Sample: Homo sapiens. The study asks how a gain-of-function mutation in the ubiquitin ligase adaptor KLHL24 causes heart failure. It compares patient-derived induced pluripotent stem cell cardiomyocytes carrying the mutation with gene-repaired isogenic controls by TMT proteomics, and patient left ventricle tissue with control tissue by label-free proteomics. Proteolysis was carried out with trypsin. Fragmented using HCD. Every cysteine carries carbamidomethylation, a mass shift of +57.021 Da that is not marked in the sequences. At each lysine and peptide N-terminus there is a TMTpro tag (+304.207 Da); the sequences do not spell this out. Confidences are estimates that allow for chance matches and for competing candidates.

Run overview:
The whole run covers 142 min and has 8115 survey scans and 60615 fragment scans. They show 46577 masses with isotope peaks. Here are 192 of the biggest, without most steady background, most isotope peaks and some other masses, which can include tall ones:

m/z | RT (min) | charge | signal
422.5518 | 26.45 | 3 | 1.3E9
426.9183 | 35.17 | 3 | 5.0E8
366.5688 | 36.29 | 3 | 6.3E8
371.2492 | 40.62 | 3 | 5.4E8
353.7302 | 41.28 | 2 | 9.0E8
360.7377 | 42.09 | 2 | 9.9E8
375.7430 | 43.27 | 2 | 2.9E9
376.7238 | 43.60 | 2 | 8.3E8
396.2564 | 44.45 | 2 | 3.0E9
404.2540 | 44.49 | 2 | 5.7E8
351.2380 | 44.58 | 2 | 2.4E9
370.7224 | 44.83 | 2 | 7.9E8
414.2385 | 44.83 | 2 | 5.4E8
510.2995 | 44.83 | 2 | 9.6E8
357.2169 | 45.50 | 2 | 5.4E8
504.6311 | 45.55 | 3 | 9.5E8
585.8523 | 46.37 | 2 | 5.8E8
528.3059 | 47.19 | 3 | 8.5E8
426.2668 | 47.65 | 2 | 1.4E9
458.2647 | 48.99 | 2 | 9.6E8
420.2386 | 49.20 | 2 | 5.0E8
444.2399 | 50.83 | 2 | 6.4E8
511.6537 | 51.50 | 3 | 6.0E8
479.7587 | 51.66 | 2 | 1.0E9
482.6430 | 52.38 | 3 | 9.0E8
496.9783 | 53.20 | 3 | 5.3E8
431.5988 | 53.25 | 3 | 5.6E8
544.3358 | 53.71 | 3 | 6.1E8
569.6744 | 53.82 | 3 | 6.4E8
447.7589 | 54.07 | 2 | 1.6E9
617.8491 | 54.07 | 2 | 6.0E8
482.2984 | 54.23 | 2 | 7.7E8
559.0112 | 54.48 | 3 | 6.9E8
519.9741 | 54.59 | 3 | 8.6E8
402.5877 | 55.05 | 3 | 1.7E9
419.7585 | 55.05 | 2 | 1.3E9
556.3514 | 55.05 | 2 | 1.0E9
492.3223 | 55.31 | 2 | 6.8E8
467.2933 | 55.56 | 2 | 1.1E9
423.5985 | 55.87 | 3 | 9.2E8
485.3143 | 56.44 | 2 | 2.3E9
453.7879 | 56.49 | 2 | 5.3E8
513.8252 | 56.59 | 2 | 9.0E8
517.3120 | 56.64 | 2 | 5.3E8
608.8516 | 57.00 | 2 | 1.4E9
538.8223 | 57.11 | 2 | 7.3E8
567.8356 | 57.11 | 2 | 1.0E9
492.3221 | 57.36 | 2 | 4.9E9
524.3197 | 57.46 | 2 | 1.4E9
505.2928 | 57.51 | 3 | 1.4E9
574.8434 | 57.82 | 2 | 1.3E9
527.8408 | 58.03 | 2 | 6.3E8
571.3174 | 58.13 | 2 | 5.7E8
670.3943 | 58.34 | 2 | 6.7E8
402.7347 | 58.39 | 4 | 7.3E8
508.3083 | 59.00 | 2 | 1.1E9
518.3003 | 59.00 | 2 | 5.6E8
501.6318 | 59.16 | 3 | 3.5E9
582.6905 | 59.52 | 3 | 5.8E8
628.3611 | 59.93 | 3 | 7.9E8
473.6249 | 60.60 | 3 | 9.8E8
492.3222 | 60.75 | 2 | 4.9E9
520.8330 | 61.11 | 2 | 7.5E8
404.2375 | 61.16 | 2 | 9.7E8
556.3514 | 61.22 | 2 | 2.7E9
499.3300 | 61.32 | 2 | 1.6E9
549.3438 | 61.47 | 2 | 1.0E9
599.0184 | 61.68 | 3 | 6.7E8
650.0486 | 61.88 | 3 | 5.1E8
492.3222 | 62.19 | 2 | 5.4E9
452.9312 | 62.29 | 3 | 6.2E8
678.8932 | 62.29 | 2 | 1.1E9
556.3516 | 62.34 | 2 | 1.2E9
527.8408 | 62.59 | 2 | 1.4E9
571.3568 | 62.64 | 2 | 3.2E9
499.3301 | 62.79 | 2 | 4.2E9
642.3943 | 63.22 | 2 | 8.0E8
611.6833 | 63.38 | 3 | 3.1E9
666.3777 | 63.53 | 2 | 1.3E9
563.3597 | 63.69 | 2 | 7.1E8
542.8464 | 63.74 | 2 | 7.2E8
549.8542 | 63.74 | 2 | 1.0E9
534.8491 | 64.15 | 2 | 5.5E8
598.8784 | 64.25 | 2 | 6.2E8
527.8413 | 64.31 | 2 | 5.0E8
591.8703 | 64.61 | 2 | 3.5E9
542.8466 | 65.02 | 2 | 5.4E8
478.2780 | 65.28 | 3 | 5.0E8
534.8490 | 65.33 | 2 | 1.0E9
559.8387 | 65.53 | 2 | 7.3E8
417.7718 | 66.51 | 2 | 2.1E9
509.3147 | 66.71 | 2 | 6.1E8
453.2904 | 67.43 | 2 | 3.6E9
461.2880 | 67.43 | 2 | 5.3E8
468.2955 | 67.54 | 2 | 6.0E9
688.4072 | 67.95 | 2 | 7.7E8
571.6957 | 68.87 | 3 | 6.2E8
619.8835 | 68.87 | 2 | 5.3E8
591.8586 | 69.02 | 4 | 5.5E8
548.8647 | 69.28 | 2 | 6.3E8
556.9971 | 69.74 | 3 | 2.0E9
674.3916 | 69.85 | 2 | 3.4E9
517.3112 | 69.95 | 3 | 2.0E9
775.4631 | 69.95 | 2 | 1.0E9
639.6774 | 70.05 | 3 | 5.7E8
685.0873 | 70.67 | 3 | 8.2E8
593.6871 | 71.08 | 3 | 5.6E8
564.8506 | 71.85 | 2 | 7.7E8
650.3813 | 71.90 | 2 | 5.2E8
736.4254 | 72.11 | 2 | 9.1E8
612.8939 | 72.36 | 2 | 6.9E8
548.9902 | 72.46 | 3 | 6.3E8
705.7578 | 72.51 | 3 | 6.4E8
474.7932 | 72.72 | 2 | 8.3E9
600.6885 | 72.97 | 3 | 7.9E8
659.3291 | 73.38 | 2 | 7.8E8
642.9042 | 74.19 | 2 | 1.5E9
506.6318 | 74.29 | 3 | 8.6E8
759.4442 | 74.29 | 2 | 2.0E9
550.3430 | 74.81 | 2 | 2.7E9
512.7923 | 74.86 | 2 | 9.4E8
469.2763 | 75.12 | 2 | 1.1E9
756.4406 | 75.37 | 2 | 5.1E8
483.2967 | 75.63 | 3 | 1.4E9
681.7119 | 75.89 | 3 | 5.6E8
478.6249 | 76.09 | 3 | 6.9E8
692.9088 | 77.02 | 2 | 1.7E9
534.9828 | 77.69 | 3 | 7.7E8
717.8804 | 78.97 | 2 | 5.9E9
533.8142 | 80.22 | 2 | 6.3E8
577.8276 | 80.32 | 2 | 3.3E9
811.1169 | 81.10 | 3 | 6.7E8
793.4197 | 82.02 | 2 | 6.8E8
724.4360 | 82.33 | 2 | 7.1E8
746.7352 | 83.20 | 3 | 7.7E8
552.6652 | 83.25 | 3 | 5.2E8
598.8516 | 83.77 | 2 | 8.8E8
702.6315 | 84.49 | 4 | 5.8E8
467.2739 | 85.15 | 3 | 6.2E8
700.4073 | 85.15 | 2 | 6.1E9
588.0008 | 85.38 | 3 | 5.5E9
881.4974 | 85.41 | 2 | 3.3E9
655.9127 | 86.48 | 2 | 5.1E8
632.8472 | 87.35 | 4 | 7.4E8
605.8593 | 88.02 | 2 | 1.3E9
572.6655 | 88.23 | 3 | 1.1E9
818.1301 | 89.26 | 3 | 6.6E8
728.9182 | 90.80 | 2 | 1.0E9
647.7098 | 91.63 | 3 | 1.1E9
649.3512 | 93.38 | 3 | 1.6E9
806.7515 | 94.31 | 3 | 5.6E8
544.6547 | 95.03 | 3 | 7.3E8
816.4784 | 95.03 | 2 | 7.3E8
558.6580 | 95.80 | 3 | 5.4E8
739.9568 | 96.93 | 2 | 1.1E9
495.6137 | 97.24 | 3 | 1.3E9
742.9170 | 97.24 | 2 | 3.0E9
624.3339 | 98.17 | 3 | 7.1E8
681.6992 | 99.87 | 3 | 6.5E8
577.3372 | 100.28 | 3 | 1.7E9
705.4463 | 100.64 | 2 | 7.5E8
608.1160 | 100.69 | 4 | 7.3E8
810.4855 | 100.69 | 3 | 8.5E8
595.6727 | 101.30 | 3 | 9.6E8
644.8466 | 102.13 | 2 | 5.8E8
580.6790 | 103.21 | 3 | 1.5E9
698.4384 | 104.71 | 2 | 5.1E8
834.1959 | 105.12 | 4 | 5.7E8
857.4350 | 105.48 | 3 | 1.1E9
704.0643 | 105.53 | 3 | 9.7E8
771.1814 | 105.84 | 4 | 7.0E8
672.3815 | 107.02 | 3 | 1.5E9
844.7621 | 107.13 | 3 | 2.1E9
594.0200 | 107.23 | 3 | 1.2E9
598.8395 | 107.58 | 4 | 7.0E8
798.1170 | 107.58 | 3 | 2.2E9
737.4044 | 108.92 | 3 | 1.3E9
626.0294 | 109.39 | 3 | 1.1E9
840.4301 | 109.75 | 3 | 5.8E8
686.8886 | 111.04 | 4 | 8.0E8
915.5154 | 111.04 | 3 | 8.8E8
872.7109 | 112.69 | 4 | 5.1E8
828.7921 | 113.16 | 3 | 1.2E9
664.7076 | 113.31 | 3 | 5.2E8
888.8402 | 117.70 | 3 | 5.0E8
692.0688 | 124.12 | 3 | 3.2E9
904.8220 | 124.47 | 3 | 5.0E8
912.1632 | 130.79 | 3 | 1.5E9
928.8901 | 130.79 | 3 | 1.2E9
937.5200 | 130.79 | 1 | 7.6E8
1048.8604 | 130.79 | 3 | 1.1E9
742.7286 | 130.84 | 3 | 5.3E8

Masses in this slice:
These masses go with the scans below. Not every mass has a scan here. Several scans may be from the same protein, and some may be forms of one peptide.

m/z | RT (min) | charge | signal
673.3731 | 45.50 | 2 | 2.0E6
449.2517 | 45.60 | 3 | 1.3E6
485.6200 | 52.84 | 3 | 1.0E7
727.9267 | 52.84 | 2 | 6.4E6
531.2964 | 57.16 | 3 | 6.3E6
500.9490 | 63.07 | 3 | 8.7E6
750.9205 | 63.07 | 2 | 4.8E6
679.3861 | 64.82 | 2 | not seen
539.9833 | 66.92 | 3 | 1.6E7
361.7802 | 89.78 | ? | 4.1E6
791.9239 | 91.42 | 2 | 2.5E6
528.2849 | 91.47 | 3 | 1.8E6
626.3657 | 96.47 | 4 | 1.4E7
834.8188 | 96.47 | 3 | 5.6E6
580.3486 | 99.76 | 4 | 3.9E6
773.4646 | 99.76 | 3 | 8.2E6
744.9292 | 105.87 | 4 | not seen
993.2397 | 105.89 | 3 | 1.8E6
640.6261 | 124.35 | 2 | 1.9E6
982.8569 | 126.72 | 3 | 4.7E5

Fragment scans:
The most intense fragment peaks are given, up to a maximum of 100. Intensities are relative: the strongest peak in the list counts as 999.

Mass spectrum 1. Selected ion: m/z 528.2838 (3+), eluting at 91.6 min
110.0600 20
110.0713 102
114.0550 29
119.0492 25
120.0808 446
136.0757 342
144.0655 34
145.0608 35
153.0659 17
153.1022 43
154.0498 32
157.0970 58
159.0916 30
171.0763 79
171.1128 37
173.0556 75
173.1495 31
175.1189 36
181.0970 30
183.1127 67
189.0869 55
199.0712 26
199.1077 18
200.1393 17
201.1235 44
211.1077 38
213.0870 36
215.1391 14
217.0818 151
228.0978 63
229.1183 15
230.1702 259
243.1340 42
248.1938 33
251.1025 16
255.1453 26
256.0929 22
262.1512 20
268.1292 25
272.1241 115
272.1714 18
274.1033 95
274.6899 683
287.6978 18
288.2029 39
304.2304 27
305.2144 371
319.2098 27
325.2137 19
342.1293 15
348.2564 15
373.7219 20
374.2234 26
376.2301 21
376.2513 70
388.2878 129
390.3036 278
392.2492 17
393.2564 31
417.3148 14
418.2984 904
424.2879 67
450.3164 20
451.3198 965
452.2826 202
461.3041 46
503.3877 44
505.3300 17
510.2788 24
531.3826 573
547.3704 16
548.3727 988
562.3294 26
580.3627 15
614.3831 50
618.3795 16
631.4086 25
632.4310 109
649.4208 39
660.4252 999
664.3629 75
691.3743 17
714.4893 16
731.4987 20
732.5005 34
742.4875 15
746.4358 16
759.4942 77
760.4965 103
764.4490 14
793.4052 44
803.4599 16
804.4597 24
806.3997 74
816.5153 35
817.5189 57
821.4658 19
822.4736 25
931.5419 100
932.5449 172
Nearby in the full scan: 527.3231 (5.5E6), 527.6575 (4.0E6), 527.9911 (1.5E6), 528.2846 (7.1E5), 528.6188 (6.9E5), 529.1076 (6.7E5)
Peak identities: 451.3198 y1 +K; 614.3831 y2 +Y; 376.2513 b1 +A; 562.3294 b2 +W; 691.3743 b3 +E; 806.3997 b4 +D; 348.2564 a1; 136.0757 imm Y; 159.0916 imm W; 305.2144 whole tag
Interpretation: AWEDYYK, 0.90
Source protein: Far upstream element-binding protein 3 (FUBP3, Q96I24)
Another precursor seems to contribute: IIEVGDTPK, charge 3, m/z 527.32; its peaks: 531.3826 b2; 548.3727 y2; 649.4208 y3; 660.4252 b3; 759.4942 b4; 764.4490 y4; 816.5153 b5; 821.4658 y5; 931.5419 b6

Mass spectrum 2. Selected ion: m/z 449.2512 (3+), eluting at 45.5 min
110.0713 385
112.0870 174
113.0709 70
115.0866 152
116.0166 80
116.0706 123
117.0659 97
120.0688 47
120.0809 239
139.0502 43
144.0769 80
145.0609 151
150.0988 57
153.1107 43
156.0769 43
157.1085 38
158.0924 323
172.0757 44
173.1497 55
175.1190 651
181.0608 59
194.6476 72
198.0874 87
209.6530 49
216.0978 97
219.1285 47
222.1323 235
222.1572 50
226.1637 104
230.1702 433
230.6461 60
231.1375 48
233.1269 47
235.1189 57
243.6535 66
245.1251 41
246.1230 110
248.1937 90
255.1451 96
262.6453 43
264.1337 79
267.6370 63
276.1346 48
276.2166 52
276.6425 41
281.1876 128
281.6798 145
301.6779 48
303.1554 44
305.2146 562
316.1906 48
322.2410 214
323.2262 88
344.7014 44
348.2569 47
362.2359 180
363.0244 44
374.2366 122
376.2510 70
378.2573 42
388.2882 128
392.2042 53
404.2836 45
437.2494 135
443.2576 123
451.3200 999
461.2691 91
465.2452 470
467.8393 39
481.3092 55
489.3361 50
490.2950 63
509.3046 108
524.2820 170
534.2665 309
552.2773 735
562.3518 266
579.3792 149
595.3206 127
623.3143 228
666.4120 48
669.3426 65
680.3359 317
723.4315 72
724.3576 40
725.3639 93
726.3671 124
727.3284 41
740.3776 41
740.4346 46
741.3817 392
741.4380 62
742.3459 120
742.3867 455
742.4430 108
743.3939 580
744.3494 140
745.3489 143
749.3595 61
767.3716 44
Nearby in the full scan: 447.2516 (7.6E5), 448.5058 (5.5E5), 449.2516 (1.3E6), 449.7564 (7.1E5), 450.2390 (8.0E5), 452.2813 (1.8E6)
Peak identities: 451.3200 y1 +K; 226.1637 y1++; 579.3792 y2 +Q; 666.4120 y3 +S; 723.4315 y4 +G; 465.2452 b1 +C; 552.2773 b2 +S; 623.3143 b3 +A; 680.3359 b4 +G; 767.3716 b5 +S; 562.3518 y2-NH3; 281.6798 y2-NH3++; 534.2665 b2-H2O; 749.3595 b5-H2O; 437.2494 a1; 524.2820 a2; 595.3206 a3; 198.0874 internal-SAG-H2O; 216.0978 internal-SAG; 305.2146 whole tag
Interpretation: CSAGSQK, 0.99
Source protein: Immunity-related GTPase family Q protein (IRGQ, Q8WZA9)

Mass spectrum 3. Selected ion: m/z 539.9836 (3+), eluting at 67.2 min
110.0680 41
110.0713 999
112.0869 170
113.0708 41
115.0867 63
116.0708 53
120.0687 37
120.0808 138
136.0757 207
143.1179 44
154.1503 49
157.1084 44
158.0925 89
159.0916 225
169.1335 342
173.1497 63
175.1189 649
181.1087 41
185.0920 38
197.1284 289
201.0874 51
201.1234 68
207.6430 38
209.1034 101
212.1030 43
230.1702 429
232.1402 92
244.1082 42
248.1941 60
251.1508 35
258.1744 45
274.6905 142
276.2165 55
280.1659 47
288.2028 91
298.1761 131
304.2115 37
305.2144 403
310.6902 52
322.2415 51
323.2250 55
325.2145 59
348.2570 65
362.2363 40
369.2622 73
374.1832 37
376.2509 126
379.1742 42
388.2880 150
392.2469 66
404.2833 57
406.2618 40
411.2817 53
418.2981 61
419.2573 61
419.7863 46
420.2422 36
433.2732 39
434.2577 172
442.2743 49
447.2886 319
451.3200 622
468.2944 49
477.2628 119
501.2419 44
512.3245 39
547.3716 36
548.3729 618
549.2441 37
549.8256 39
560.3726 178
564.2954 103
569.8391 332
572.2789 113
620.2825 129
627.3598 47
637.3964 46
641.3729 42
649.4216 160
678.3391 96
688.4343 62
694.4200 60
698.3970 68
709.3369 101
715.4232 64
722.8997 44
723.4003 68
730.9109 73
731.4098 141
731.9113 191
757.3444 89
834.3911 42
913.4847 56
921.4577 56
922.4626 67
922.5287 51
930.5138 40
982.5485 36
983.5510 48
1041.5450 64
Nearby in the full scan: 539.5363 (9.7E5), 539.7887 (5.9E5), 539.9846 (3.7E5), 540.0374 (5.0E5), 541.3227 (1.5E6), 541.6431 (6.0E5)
Peak identities: 175.1189 y1 +R; 258.1744 y4++ +ALR; 715.4232 y6 +AE; 930.5138 y8 +SQ; 376.2509 b1 +A; 447.2886 b2 +A; 560.3726 b3 +L; 688.4343 b4 +Q; 157.1084 y1-H2O; 158.0925 y1-NH3; 627.3598 y5-NH3; 698.3970 y6-NH3; 913.4847 y8-NH3; 1041.5450 y9-NH3; 348.2570 a1; 112.0869 imm R-NH3; 305.2144 whole tag
Interpretation: AALQSQAEALRR, 0.90
Source protein: Immunity-related GTPase family Q protein (IRGQ, Q8WZA9)

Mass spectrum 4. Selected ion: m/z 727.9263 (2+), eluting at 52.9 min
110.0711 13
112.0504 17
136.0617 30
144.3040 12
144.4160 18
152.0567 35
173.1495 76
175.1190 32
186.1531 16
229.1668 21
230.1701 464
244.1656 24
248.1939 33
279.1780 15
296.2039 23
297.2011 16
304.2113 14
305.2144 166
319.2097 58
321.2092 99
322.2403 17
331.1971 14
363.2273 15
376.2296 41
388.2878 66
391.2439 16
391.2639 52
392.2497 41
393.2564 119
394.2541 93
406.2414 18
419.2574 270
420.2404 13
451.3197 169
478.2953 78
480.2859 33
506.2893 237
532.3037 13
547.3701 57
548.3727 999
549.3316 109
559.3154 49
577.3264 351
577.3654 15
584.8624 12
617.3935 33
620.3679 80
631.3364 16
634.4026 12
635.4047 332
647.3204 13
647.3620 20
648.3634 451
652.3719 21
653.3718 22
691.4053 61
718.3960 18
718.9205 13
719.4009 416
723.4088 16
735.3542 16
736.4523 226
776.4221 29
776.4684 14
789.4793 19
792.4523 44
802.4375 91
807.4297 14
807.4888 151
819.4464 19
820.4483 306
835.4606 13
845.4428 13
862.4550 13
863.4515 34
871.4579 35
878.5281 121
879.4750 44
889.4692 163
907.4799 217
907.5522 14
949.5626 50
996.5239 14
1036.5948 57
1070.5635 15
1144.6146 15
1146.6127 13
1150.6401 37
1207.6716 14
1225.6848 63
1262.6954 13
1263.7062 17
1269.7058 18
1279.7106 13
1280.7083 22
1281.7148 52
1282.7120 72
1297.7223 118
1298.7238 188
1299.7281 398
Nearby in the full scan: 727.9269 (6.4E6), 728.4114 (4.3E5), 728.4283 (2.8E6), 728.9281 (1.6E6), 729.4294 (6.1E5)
Peak identities: 451.3197 y1 +K; 548.3727 y2 +P; 635.4047 y3 +S; 736.4523 y4 +T; 807.4888 y5 +A; 878.5281 y6 +A; 949.5626 y7 +A; 1036.5948 y8 +S; 419.2574 b1 +N; 506.2893 b2 +S; 577.3264 b3 +A; 648.3634 b4 +A; 719.4009 b5 +A; 820.4483 b6 +T; 907.4799 b7 +S; 617.3935 y3-H2O; 789.4793 y5-H2O; 559.3154 b3-H2O; 631.3364 b4-NH3; 802.4375 b6-H2O; 889.4692 b7-H2O; 391.2639 a1; 478.2953 a2; 549.3316 a3; 620.3679 a4; 691.4053 a5; 792.4523 a6; 718.9205 parent-H2O++; 305.2144 whole tag
Interpretation: NSAAATSPK, 0.99
Source protein: Calcium/calmodulin-dependent protein kinase type II subunit beta (CAMK2B, Q13554)

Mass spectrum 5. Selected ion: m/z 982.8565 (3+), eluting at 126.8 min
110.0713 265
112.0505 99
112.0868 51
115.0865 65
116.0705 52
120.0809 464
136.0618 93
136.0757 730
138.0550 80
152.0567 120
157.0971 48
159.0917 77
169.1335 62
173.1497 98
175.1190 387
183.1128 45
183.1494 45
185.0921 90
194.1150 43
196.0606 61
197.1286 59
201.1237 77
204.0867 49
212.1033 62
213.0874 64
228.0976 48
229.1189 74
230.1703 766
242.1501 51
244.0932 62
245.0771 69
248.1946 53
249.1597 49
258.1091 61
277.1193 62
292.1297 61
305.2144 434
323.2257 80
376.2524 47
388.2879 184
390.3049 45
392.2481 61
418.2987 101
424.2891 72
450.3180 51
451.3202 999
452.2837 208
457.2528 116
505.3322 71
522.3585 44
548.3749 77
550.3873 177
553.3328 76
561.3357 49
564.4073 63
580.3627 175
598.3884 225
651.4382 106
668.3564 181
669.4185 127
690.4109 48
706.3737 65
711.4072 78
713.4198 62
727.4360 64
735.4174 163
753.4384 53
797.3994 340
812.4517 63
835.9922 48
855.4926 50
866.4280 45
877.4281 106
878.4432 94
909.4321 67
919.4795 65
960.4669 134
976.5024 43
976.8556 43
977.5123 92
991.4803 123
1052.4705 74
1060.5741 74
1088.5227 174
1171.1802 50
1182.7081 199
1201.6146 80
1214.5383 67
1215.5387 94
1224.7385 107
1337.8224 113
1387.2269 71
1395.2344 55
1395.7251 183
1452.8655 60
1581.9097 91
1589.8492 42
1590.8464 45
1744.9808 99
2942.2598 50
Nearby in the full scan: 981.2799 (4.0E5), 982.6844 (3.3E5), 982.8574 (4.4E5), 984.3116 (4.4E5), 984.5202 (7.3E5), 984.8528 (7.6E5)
Peak identities: 175.1190 y1 +R; 735.4174 y7; 1224.7385 y9 +GK; 1337.8224 y10 +I; 669.4185 y10++; 1452.8655 y11 +D; 1581.9097 y12 +E; 1744.9808 y13 +Y; 452.2837 b1 +F; 553.3328 b2 +T; 668.3564 b3 +D; 797.3994 b4 +E; 960.4669 b5 +Y; 1088.5227 b6 +Q; 1201.6146 b7 +L; 424.2891 a1; 976.5024 parent-H2O+++; 976.8556 parent-NH3+++; 112.0868 imm R-NH3; 120.0809 imm F; 136.0757 imm Y; 305.2144 whole tag
Interpretation: FTDEYQLYEDIGKGAFSVVR with an M+1 precursor, 0.99
Source protein: Calcium/calmodulin-dependent protein kinase type II subunit beta (CAMK2B, Q13554)

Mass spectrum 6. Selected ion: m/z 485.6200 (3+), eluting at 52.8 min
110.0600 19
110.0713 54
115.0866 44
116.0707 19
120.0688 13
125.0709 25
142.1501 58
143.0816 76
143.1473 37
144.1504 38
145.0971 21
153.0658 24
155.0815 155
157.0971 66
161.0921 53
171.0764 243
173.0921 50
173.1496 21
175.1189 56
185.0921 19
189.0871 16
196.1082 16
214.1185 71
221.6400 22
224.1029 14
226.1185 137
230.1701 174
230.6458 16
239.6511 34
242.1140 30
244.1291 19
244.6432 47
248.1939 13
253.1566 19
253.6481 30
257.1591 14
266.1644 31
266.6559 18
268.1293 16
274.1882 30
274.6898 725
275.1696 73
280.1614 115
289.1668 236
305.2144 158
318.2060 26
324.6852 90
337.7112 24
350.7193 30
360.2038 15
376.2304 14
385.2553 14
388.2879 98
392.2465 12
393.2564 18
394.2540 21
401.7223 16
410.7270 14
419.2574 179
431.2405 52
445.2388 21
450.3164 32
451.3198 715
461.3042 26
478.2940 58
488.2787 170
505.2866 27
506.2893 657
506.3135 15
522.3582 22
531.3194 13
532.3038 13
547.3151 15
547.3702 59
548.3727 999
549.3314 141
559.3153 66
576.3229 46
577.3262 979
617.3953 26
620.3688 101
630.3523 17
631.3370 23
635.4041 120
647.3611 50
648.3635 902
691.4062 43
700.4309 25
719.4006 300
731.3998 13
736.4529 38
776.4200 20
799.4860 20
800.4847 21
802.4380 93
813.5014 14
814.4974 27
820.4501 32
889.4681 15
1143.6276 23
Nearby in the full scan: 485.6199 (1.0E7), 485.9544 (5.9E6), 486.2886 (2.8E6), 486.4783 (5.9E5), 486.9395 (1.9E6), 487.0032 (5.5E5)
The same neutral mass as scan 4, in a different charge state and at about the same time. Shared peaks include that scan's b3, b4, b5, b6, y1, y2, y3 and y4.
Peak identities: 451.3198 y1 +K; 548.3727 y2 +P; 274.6898 y2++; 635.4041 y3 +S; 318.2060 y3++; 736.4529 y4 +T; 419.2574 b1 +N; 506.2893 b2 +S; 577.3262 b3 +A; 648.3635 b4 +A; 719.4006 b5 +A; 820.4501 b6 +T; 617.3953 y3-H2O; 488.2787 b2-H2O; 559.3153 b3-H2O; 630.3523 b4-H2O; 631.3370 b4-NH3; 802.4380 b6-H2O; 889.4681 b7-H2O; 478.2940 a2; 549.3314 a3; 620.3688 a4; 691.4062 a5; 115.0866 internal-AA-CO; 143.0816 internal-AA; 145.0971 internal-AT-CO; 155.0815 internal-AT-H2O; 157.0971 internal-SP-CO; 161.0921 internal-TS-CO; 171.0764 internal-TS-H2O; 173.0921 internal-AT; 185.0921 internal-SP; 189.0871 internal-TS; 214.1185 internal-AAA; 226.1185 internal-AAT-H2O; 244.1291 internal-AAT; 305.2144 whole tag
Interpretation: NSAAATSPK, 0.99
Source protein: Calcium/calmodulin-dependent protein kinase type II subunit beta (CAMK2B, Q13554)

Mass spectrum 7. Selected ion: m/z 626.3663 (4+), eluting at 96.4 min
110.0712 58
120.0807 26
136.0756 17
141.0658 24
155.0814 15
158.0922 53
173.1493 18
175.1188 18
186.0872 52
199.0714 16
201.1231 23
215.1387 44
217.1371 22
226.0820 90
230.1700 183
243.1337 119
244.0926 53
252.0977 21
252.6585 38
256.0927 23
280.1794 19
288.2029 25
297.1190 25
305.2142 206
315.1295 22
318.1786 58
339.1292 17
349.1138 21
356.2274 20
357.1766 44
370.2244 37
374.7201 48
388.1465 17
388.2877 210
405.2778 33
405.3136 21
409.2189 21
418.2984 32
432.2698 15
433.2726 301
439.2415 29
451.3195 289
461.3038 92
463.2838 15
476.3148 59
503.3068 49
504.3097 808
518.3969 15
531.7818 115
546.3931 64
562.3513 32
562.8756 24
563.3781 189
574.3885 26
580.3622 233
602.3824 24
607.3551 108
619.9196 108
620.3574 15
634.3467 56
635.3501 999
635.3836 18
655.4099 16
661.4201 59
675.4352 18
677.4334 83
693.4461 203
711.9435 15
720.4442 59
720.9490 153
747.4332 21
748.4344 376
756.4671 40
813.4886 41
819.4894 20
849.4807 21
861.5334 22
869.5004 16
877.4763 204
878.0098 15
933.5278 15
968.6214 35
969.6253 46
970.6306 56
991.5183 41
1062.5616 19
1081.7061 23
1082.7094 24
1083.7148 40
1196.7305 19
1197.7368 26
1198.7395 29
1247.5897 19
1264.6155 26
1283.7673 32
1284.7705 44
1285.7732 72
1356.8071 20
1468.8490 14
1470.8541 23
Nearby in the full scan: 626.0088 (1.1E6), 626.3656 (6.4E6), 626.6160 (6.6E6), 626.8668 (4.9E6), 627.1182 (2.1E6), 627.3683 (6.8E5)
Peak identities: 451.3195 y1 +K; 580.3622 y2 +E; 693.4461 y3 +L; 563.3781 y4++ +K; 619.9196 y5++ +I; 677.4334 y6++ +D; 720.9490 y7++ +S; 756.4671 y8++ +A; 813.4886 y9++ +N; 878.0098 y10++ +E; 433.2726 b1 +Q; 504.3097 b2 +A; 635.3501 b3 +M; 748.4344 b4 +L; 877.4763 b5 +E; 991.5183 b6 +N; 1062.5616 b7 +A; 1264.6155 b9 +SD; 562.3513 y2-H2O; 675.4352 y3-H2O; 711.9435 y7-H2O++; 869.5004 y10-NH3++; 1247.5897 b9-NH3; 405.2778 a1; 476.3148 a2; 607.3551 a3; 720.4442 a4; 849.4807 a5; 158.0922 internal-NA-CO; 186.0872 internal-NA; 215.1387 internal-LE-CO; 226.0820 internal-EN-H2O; 243.1337 internal-LE; 244.0926 internal-EN; 297.1190 internal-ENA-H2O; 315.1295 internal-ENA; 357.1766 internal-LEN; 388.1465 internal-NASD; 518.3969 internal-IK-CO; 546.3931 internal-IK; 661.4201 internal-DIK; 305.2142 whole tag
Interpretation: QAMLENASDIKLEK, 0.99
Source protein: ATP-binding cassette sub-family F member 1 (ABCF1, Q8NE71)

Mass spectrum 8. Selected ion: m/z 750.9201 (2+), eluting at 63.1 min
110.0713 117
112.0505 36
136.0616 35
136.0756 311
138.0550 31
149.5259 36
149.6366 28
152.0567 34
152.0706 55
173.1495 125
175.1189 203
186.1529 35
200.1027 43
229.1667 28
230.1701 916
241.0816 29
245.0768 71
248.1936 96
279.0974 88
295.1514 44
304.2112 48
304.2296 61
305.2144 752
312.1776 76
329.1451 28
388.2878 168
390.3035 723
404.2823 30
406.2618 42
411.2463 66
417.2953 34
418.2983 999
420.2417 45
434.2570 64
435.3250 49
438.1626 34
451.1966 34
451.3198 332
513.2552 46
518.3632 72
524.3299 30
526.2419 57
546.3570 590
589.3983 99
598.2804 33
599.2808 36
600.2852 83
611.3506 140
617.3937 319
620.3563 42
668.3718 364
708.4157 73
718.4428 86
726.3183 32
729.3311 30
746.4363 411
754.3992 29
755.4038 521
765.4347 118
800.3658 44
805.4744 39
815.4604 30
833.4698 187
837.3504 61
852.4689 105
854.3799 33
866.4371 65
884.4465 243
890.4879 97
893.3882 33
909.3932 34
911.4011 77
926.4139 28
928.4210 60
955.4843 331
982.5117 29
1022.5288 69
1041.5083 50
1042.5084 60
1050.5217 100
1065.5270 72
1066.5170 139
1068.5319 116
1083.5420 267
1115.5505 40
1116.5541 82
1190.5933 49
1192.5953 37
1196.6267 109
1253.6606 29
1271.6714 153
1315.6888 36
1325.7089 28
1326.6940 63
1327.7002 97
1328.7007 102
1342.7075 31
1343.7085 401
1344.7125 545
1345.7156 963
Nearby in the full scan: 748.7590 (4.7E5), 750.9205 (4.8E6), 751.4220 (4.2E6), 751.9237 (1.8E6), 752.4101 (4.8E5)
Peak identities: 451.3198 y1 +K; 611.3506 y2 +C; 668.3718 y3 +G; 755.4038 y4 +S; 884.4465 y5 +E; 955.4843 y6 +A; 1083.5420 y7 +Q; 418.2983 b1 +I; 546.3570 b2 +Q; 617.3937 b3 +A; 746.4363 b4 +E; 833.4698 b5 +S; 890.4879 b6 +G; 1050.5217 b7 +C; 866.4371 y5-H2O; 1065.5270 y7-H2O; 1066.5170 y7-NH3; 815.4604 b5-H2O; 390.3035 a1; 518.3632 a2; 589.3983 a3; 718.4428 a4; 805.4744 a5; 1022.5288 a7; 200.1027 internal-QA; 329.1451 internal-QAE; 305.2144 whole tag
Interpretation: IQAESGCK, 0.99
Source protein: Far upstream element-binding protein 3 (FUBP3, Q96I24)

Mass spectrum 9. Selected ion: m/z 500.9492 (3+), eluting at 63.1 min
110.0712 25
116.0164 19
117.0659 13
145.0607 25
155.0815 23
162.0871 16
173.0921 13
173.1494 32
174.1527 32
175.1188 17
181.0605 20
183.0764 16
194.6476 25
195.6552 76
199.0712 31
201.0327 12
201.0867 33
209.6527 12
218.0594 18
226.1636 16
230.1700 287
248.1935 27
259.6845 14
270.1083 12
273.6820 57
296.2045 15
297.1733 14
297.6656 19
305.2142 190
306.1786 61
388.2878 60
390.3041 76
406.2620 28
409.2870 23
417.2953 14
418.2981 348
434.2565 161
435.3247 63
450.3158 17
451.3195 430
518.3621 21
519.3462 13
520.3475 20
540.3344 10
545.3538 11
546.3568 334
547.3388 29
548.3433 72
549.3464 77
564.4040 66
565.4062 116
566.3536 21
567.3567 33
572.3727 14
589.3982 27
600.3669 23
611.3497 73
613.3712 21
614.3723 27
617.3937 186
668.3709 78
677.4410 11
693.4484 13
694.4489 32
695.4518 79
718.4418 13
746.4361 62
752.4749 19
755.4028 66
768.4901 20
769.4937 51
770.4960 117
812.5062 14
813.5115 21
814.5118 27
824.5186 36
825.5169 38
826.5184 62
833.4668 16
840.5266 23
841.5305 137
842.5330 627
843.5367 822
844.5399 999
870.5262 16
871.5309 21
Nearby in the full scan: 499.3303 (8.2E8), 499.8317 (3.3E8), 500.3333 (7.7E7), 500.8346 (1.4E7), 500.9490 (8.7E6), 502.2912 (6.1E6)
Same neutral mass as scan 8, at another charge and at about the same time. Shared peaks include that scan's b2, b3, b4, b5, y1, y2, y3 and y4.
Peak identities: 451.3195 y1 +K; 226.1636 y1++; 611.3497 y2 +C; 306.1786 y2++; 668.3709 y3 +G; 755.4028 y4 +S; 418.2981 b1 +I; 546.3568 b2 +Q; 617.3937 b3 +A; 746.4361 b4 +E; 833.4668 b5 +S; 297.6656 y2-NH3++; 600.3669 b3-NH3; 390.3041 a1; 518.3621 a2; 589.3982 a3; 718.4418 a4; 305.2142 whole tag
Interpretation: IQAESGCK, 0.99
Source protein: Far upstream element-binding protein 3 (FUBP3, Q96I24)

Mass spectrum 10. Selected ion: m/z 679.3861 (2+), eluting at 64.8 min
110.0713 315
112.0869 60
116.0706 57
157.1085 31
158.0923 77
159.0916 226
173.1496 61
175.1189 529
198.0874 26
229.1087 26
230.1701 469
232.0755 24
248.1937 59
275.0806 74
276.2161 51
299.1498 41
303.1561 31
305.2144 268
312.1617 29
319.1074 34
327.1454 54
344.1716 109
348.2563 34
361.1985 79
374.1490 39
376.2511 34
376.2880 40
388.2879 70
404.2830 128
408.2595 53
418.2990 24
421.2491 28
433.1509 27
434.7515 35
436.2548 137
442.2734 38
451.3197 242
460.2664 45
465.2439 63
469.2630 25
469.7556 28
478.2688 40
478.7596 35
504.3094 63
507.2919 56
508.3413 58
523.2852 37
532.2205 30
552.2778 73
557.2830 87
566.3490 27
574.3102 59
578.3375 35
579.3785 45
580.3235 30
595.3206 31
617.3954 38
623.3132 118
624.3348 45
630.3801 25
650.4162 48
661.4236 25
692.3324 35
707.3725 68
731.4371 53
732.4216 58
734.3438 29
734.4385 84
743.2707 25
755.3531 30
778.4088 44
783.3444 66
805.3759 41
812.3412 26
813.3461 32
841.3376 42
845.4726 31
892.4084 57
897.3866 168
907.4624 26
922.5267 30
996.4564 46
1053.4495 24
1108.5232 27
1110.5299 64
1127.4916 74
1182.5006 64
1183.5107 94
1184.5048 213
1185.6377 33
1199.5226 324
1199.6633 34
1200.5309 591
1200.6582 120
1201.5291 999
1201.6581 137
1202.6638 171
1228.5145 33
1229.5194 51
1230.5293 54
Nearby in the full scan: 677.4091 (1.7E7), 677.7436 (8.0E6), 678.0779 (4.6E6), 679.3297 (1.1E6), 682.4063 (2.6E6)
Peak identities: 451.3197 y1 +K; 566.3490 y2 +D; 734.4385 y4 +PA; 922.5267 y6 +ST; 436.2548 b1 +M; 523.2852 b2 +S; 624.3348 b3 +T; 907.4624 b6 +PAD; 408.2595 a1; 305.2144 whole tag
Interpretation: MSTPADK, 0.90
Source protein: Serine/threonine-protein kinase RIO1 (RIOK1, Q9BRS2)

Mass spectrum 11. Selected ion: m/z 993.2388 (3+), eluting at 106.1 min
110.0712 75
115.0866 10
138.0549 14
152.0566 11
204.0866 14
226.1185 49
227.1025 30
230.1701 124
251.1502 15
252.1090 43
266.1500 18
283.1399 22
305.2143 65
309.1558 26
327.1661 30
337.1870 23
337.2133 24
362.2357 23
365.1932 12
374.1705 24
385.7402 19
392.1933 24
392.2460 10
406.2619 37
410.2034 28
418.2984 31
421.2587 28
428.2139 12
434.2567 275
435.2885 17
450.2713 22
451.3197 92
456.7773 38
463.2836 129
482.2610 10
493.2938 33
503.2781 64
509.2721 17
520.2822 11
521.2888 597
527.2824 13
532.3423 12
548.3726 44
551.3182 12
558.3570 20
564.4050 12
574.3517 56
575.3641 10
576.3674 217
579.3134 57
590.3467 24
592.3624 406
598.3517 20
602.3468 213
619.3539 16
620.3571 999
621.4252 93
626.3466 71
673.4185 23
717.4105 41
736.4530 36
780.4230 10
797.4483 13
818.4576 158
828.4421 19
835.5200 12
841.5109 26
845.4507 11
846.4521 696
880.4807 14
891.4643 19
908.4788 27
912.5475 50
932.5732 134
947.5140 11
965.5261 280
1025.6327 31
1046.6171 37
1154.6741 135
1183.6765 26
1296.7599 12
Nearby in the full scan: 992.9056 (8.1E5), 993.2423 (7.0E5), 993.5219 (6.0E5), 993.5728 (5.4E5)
Peak identities: 451.3197 y1 +K; 564.4050 y2 +I; 621.4252 y3 +G; 736.4530 y4 +D; 835.5200 y5 +V; 932.5732 y6 +P; 1046.6171 y7 +N; 1183.6765 y8 +H; 1296.7599 y9 +I; 362.2357 b1 +G; 463.2836 b2 +T; 576.3674 b3 +L; 673.4185 b4 +P; 841.5109 b6 +PA; 912.5475 b7 +A; 1025.6327 b8 +L; 1154.6741 b9 +E; 558.3570 b3-H2O; 435.2885 a2; 548.3726 a3; 110.0712 imm H; 305.2143 whole tag
Interpretation: GTLPPAALEPQTTVIHNPVDGIK with an M+1 precursor, 0.99
Source protein: Calcium/calmodulin-dependent protein kinase type II subunit beta (CAMK2B, Q13554)

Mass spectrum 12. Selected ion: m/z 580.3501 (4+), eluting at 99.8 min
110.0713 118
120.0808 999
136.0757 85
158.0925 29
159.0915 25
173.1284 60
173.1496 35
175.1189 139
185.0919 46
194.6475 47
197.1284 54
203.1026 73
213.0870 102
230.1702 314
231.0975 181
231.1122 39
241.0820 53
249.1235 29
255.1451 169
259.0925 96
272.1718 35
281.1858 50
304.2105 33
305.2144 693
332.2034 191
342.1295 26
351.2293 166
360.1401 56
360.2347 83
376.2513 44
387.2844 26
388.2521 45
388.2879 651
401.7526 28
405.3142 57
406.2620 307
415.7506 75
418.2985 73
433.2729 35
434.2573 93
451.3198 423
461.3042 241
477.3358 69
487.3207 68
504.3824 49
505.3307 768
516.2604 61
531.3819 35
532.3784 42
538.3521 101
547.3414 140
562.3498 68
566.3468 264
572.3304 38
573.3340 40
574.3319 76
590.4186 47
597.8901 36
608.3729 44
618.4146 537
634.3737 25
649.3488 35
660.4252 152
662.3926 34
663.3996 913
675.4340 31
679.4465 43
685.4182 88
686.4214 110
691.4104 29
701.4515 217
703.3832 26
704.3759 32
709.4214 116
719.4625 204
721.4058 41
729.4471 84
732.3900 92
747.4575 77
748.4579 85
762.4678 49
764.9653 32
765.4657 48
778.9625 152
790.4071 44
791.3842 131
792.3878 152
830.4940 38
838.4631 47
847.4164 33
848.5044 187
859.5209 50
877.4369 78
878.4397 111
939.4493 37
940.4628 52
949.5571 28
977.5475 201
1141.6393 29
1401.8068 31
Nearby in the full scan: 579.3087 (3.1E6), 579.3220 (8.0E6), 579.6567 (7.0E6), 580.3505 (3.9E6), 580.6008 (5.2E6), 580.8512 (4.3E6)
Peak identities: 451.3198 y1 +K; 566.3468 y2 +D; 663.3996 y3 +P; 332.2034 y3++; 762.4678 y4 +V; 597.8901 y5++ +K; 406.2620 b1 +T; 505.3307 b2 +V; 618.4146 b3 +I; 719.4625 b4 +T; 848.5044 b5 +E; 977.5475 b6 +E; 778.9625 b8++ +FK; 487.3207 b2-H2O; 701.4515 b4-H2O; 830.4940 b5-H2O; 477.3358 a2; 590.4186 a3; 949.5571 a6; 185.0919 internal-PD-CO; 197.1284 internal-VP; 203.1026 internal-TE-CO; 213.0870 internal-PD; 231.0975 internal-TE; 241.0820 internal-EE-H2O; 259.0925 internal-EE; 342.1295 internal-TEE-H2O; 360.1401 internal-TEE; 504.3824 internal-KV-CO; 532.3784 internal-KV; 679.4465 internal-FKV; 691.4104 internal-EFK-H2O; 709.4214 internal-EFK; 838.4631 internal-EEFK; 120.0808 imm F; 305.2144 whole tag
Interpretation: TVITEEFKVPDK, 0.99
Source protein: Far upstream element-binding protein 3 (FUBP3, Q96I24)
Another precursor seems to contribute: LLEAQIATGGVIDPVHSHR, charge 4, m/z 580.08; its peaks: 175.1189 y1; 531.3819 b2; 660.4252 b3; 732.3900 y6; 847.4164 y7; 859.5209 b5

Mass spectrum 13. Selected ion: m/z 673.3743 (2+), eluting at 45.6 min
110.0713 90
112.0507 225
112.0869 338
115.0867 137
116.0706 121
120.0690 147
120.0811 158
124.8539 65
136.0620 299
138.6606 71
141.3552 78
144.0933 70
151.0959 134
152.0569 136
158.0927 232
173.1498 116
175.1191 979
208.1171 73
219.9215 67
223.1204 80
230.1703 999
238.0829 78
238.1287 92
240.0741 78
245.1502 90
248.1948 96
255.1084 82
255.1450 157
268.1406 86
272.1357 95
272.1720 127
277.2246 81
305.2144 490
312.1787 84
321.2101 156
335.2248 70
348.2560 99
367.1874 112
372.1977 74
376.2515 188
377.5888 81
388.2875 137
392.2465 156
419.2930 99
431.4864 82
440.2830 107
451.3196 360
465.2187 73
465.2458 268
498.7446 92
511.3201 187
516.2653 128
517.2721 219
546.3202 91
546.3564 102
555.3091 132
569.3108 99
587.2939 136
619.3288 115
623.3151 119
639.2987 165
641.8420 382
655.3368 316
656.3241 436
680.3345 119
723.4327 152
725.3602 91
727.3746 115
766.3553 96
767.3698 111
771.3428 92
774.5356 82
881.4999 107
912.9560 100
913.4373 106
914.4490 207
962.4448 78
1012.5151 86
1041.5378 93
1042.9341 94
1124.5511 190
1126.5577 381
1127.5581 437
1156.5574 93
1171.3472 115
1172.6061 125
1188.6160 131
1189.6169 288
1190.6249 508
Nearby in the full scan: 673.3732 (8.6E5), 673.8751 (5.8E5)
The same neutral mass as scan 2, at another charge and at about the same time. The peaks in common include scan 2's b1, b3, b4, b5, y1 and y4.
Peak identities: 451.3196 y1 +K; 723.4327 y4 +GSQ; 881.4999 y6 +SA; 465.2458 b1 +C; 623.3151 b3 +SA; 680.3345 b4 +G; 767.3698 b5 +S; 305.2144 whole tag
Interpretation: CSAGSQK, 0.90
Source protein: Immunity-related GTPase family Q protein (IRGQ, Q8WZA9)

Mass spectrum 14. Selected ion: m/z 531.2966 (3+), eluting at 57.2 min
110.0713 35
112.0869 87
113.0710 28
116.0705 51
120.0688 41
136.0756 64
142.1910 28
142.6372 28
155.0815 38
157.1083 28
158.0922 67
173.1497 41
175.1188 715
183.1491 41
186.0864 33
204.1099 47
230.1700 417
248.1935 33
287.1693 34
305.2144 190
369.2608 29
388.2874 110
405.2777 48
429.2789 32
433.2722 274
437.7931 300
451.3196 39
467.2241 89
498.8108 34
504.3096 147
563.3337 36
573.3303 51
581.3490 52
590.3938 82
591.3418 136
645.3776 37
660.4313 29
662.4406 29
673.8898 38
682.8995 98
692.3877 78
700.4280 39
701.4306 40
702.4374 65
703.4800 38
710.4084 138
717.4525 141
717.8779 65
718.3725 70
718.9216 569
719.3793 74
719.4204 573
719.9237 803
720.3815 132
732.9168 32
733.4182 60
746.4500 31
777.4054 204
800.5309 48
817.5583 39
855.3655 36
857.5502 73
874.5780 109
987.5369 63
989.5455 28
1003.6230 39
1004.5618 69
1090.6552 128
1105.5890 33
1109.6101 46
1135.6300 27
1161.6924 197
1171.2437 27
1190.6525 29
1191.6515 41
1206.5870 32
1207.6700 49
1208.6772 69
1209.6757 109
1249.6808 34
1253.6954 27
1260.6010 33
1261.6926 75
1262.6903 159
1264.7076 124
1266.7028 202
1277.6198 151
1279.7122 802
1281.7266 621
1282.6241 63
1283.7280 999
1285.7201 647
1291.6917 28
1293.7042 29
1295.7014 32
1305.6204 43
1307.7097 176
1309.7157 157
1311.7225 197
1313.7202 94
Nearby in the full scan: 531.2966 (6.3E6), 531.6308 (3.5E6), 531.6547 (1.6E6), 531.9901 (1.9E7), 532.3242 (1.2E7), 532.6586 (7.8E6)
Peak identities: 175.1188 y1 +R; 467.2241 y3 +YE; 855.3655 y6 +QME; 369.2608 b1++ +K; 498.8108 b3++ +QM; 563.3337 b4++ +E; 157.1083 y1-H2O; 158.0922 y1-NH3; 112.0869 imm R-NH3; 136.0756 imm Y; 305.2144 whole tag
Interpretation: KQMEYER, 0.80
Source protein: ATP-binding cassette sub-family F member 1 (ABCF1, Q8NE71), if the peptide is right

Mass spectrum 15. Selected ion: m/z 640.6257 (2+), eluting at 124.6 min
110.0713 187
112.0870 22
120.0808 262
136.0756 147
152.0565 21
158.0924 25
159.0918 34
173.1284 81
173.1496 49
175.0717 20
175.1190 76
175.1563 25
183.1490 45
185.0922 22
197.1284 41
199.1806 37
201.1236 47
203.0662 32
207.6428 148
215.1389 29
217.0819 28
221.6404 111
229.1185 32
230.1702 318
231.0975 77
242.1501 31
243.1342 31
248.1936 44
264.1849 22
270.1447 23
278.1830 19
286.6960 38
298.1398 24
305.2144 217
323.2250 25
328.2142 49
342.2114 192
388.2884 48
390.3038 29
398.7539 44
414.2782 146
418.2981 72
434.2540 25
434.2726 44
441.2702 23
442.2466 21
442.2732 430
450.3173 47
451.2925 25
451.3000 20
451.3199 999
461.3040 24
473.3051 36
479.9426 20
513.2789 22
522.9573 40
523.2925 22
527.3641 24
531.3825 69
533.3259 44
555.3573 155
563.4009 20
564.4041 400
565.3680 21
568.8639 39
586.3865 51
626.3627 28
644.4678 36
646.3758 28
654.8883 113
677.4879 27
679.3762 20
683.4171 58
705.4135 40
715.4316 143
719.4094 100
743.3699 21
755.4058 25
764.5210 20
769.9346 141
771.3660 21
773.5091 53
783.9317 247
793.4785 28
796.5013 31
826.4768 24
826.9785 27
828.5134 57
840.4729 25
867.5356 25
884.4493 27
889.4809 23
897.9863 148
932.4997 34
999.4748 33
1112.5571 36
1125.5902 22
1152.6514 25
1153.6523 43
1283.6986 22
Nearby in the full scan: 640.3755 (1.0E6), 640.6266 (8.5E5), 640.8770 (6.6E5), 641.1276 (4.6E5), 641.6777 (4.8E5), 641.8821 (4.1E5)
Peak identities: none
Interpretation: no confident match

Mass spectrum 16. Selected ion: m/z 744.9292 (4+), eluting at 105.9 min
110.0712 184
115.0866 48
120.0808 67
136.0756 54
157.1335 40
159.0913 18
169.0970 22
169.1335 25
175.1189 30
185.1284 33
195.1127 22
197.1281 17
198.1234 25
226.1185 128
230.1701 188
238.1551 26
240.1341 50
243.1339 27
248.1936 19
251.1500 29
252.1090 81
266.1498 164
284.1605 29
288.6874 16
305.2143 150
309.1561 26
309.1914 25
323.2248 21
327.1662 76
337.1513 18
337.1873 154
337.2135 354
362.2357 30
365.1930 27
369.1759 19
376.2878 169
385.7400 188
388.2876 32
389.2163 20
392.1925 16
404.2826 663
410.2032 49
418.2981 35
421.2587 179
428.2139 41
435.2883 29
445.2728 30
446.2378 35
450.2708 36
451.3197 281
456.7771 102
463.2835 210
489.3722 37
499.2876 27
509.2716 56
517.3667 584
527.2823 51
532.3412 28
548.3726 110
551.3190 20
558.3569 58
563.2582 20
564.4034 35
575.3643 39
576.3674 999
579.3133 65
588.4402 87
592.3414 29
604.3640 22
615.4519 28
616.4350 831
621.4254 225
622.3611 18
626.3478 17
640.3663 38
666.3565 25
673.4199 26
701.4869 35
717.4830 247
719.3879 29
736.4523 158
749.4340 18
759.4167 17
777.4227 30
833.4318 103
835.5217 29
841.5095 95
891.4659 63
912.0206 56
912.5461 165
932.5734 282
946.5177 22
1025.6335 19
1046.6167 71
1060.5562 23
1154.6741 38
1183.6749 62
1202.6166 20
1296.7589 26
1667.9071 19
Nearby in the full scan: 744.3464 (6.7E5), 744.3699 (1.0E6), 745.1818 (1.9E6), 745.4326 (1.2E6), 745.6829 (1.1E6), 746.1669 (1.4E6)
Peak identities: 451.3197 y1 +K; 564.4034 y2 +I; 621.4254 y3 +G; 736.4523 y4 +D; 835.5217 y5 +V; 932.5734 y6 +P; 1046.6167 y7 +N; 1183.6749 y8 +H; 592.3414 y8++; 1296.7589 y9 +I; 912.0206 y14++; 362.2357 b1 +G; 463.2835 b2 +T; 576.3674 b3 +L; 673.4199 b4 +P; 841.5095 b6 +PA; 912.5461 b7 +A; 1025.6335 b8 +L; 1154.6741 b9 +E; 640.3663 y9-NH3++; 445.2728 b2-H2O; 558.3569 b3-H2O; 435.2883 a2; 548.3726 a3; 240.1341 internal-PAA; 266.1498 internal-PPA; 309.1561 internal-PQT-H2O; 327.1662 internal-PQT; 337.1873 internal-PPAA; 365.1930 internal-IHN; 369.1759 internal-PVDG; 428.2139 internal-PQTT; 450.2708 internal-PPAAL; 527.2823 internal-PQTTV; 579.3133 internal-PPAALE; 110.0712 imm H; 305.2143 whole tag
Interpretation: GTLPPAALEPQTTVIHNPVDGIK, 0.99
Source protein: Calcium/calmodulin-dependent protein kinase type II subunit beta (CAMK2B, Q13554)

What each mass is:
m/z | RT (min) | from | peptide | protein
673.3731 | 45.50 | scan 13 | CSAGSQK | IRGQ
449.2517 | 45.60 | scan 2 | CSAGSQK | IRGQ
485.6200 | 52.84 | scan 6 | NSAAATSPK | CAMK2B
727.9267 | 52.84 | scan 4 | NSAAATSPK | CAMK2B
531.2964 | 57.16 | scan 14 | KQMEYER (uncertain) | ABCF1, if the peptide is right
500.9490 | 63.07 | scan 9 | IQAESGCK | FUBP3
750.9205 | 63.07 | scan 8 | IQAESGCK | FUBP3
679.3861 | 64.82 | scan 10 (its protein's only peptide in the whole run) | MSTPADK | RIOK1 (rests on one peptide)
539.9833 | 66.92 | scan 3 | AALQSQAEALRR | IRGQ
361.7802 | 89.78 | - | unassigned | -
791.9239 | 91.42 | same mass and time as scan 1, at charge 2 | AWEDYYK | FUBP3
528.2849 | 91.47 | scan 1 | AWEDYYK | FUBP3
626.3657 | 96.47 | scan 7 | QAMLENASDIKLEK | ABCF1
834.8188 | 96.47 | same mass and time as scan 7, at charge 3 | QAMLENASDIKLEK | ABCF1
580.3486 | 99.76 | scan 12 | TVITEEFKVPDK | FUBP3
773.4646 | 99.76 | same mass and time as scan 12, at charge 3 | TVITEEFKVPDK | FUBP3
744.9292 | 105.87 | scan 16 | GTLPPAALEPQTTVIHNPVDGIK | CAMK2B
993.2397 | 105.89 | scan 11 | GTLPPAALEPQTTVIHNPVDGIK with an M+1 precursor | CAMK2B
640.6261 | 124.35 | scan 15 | unassigned | -
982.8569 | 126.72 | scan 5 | FTDEYQLYEDIGKGAFSVVR with an M+1 precursor | CAMK2B

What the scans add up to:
- Scans 1, 8, 9 and 12: 3 peptides of Far upstream element-binding protein 3 (FUBP3, Q96I24). These scans cover residues 76-87, 103-110 and 519-525 of its 572 residues.
- Scans 2, 3 and 13: 2 peptides of Immunity-related GTPase family Q protein (IRGQ, Q8WZA9). These scans cover residues 166-177 and 373-379 of its 623 residues.
- Scans 4, 5, 6, 11 and 16: 3 peptides of Calcium/calmodulin-dependent protein kinase type II subunit beta (CAMK2B, Q13554). These scans cover residues 10-29 and 361-392 of its 666 residues.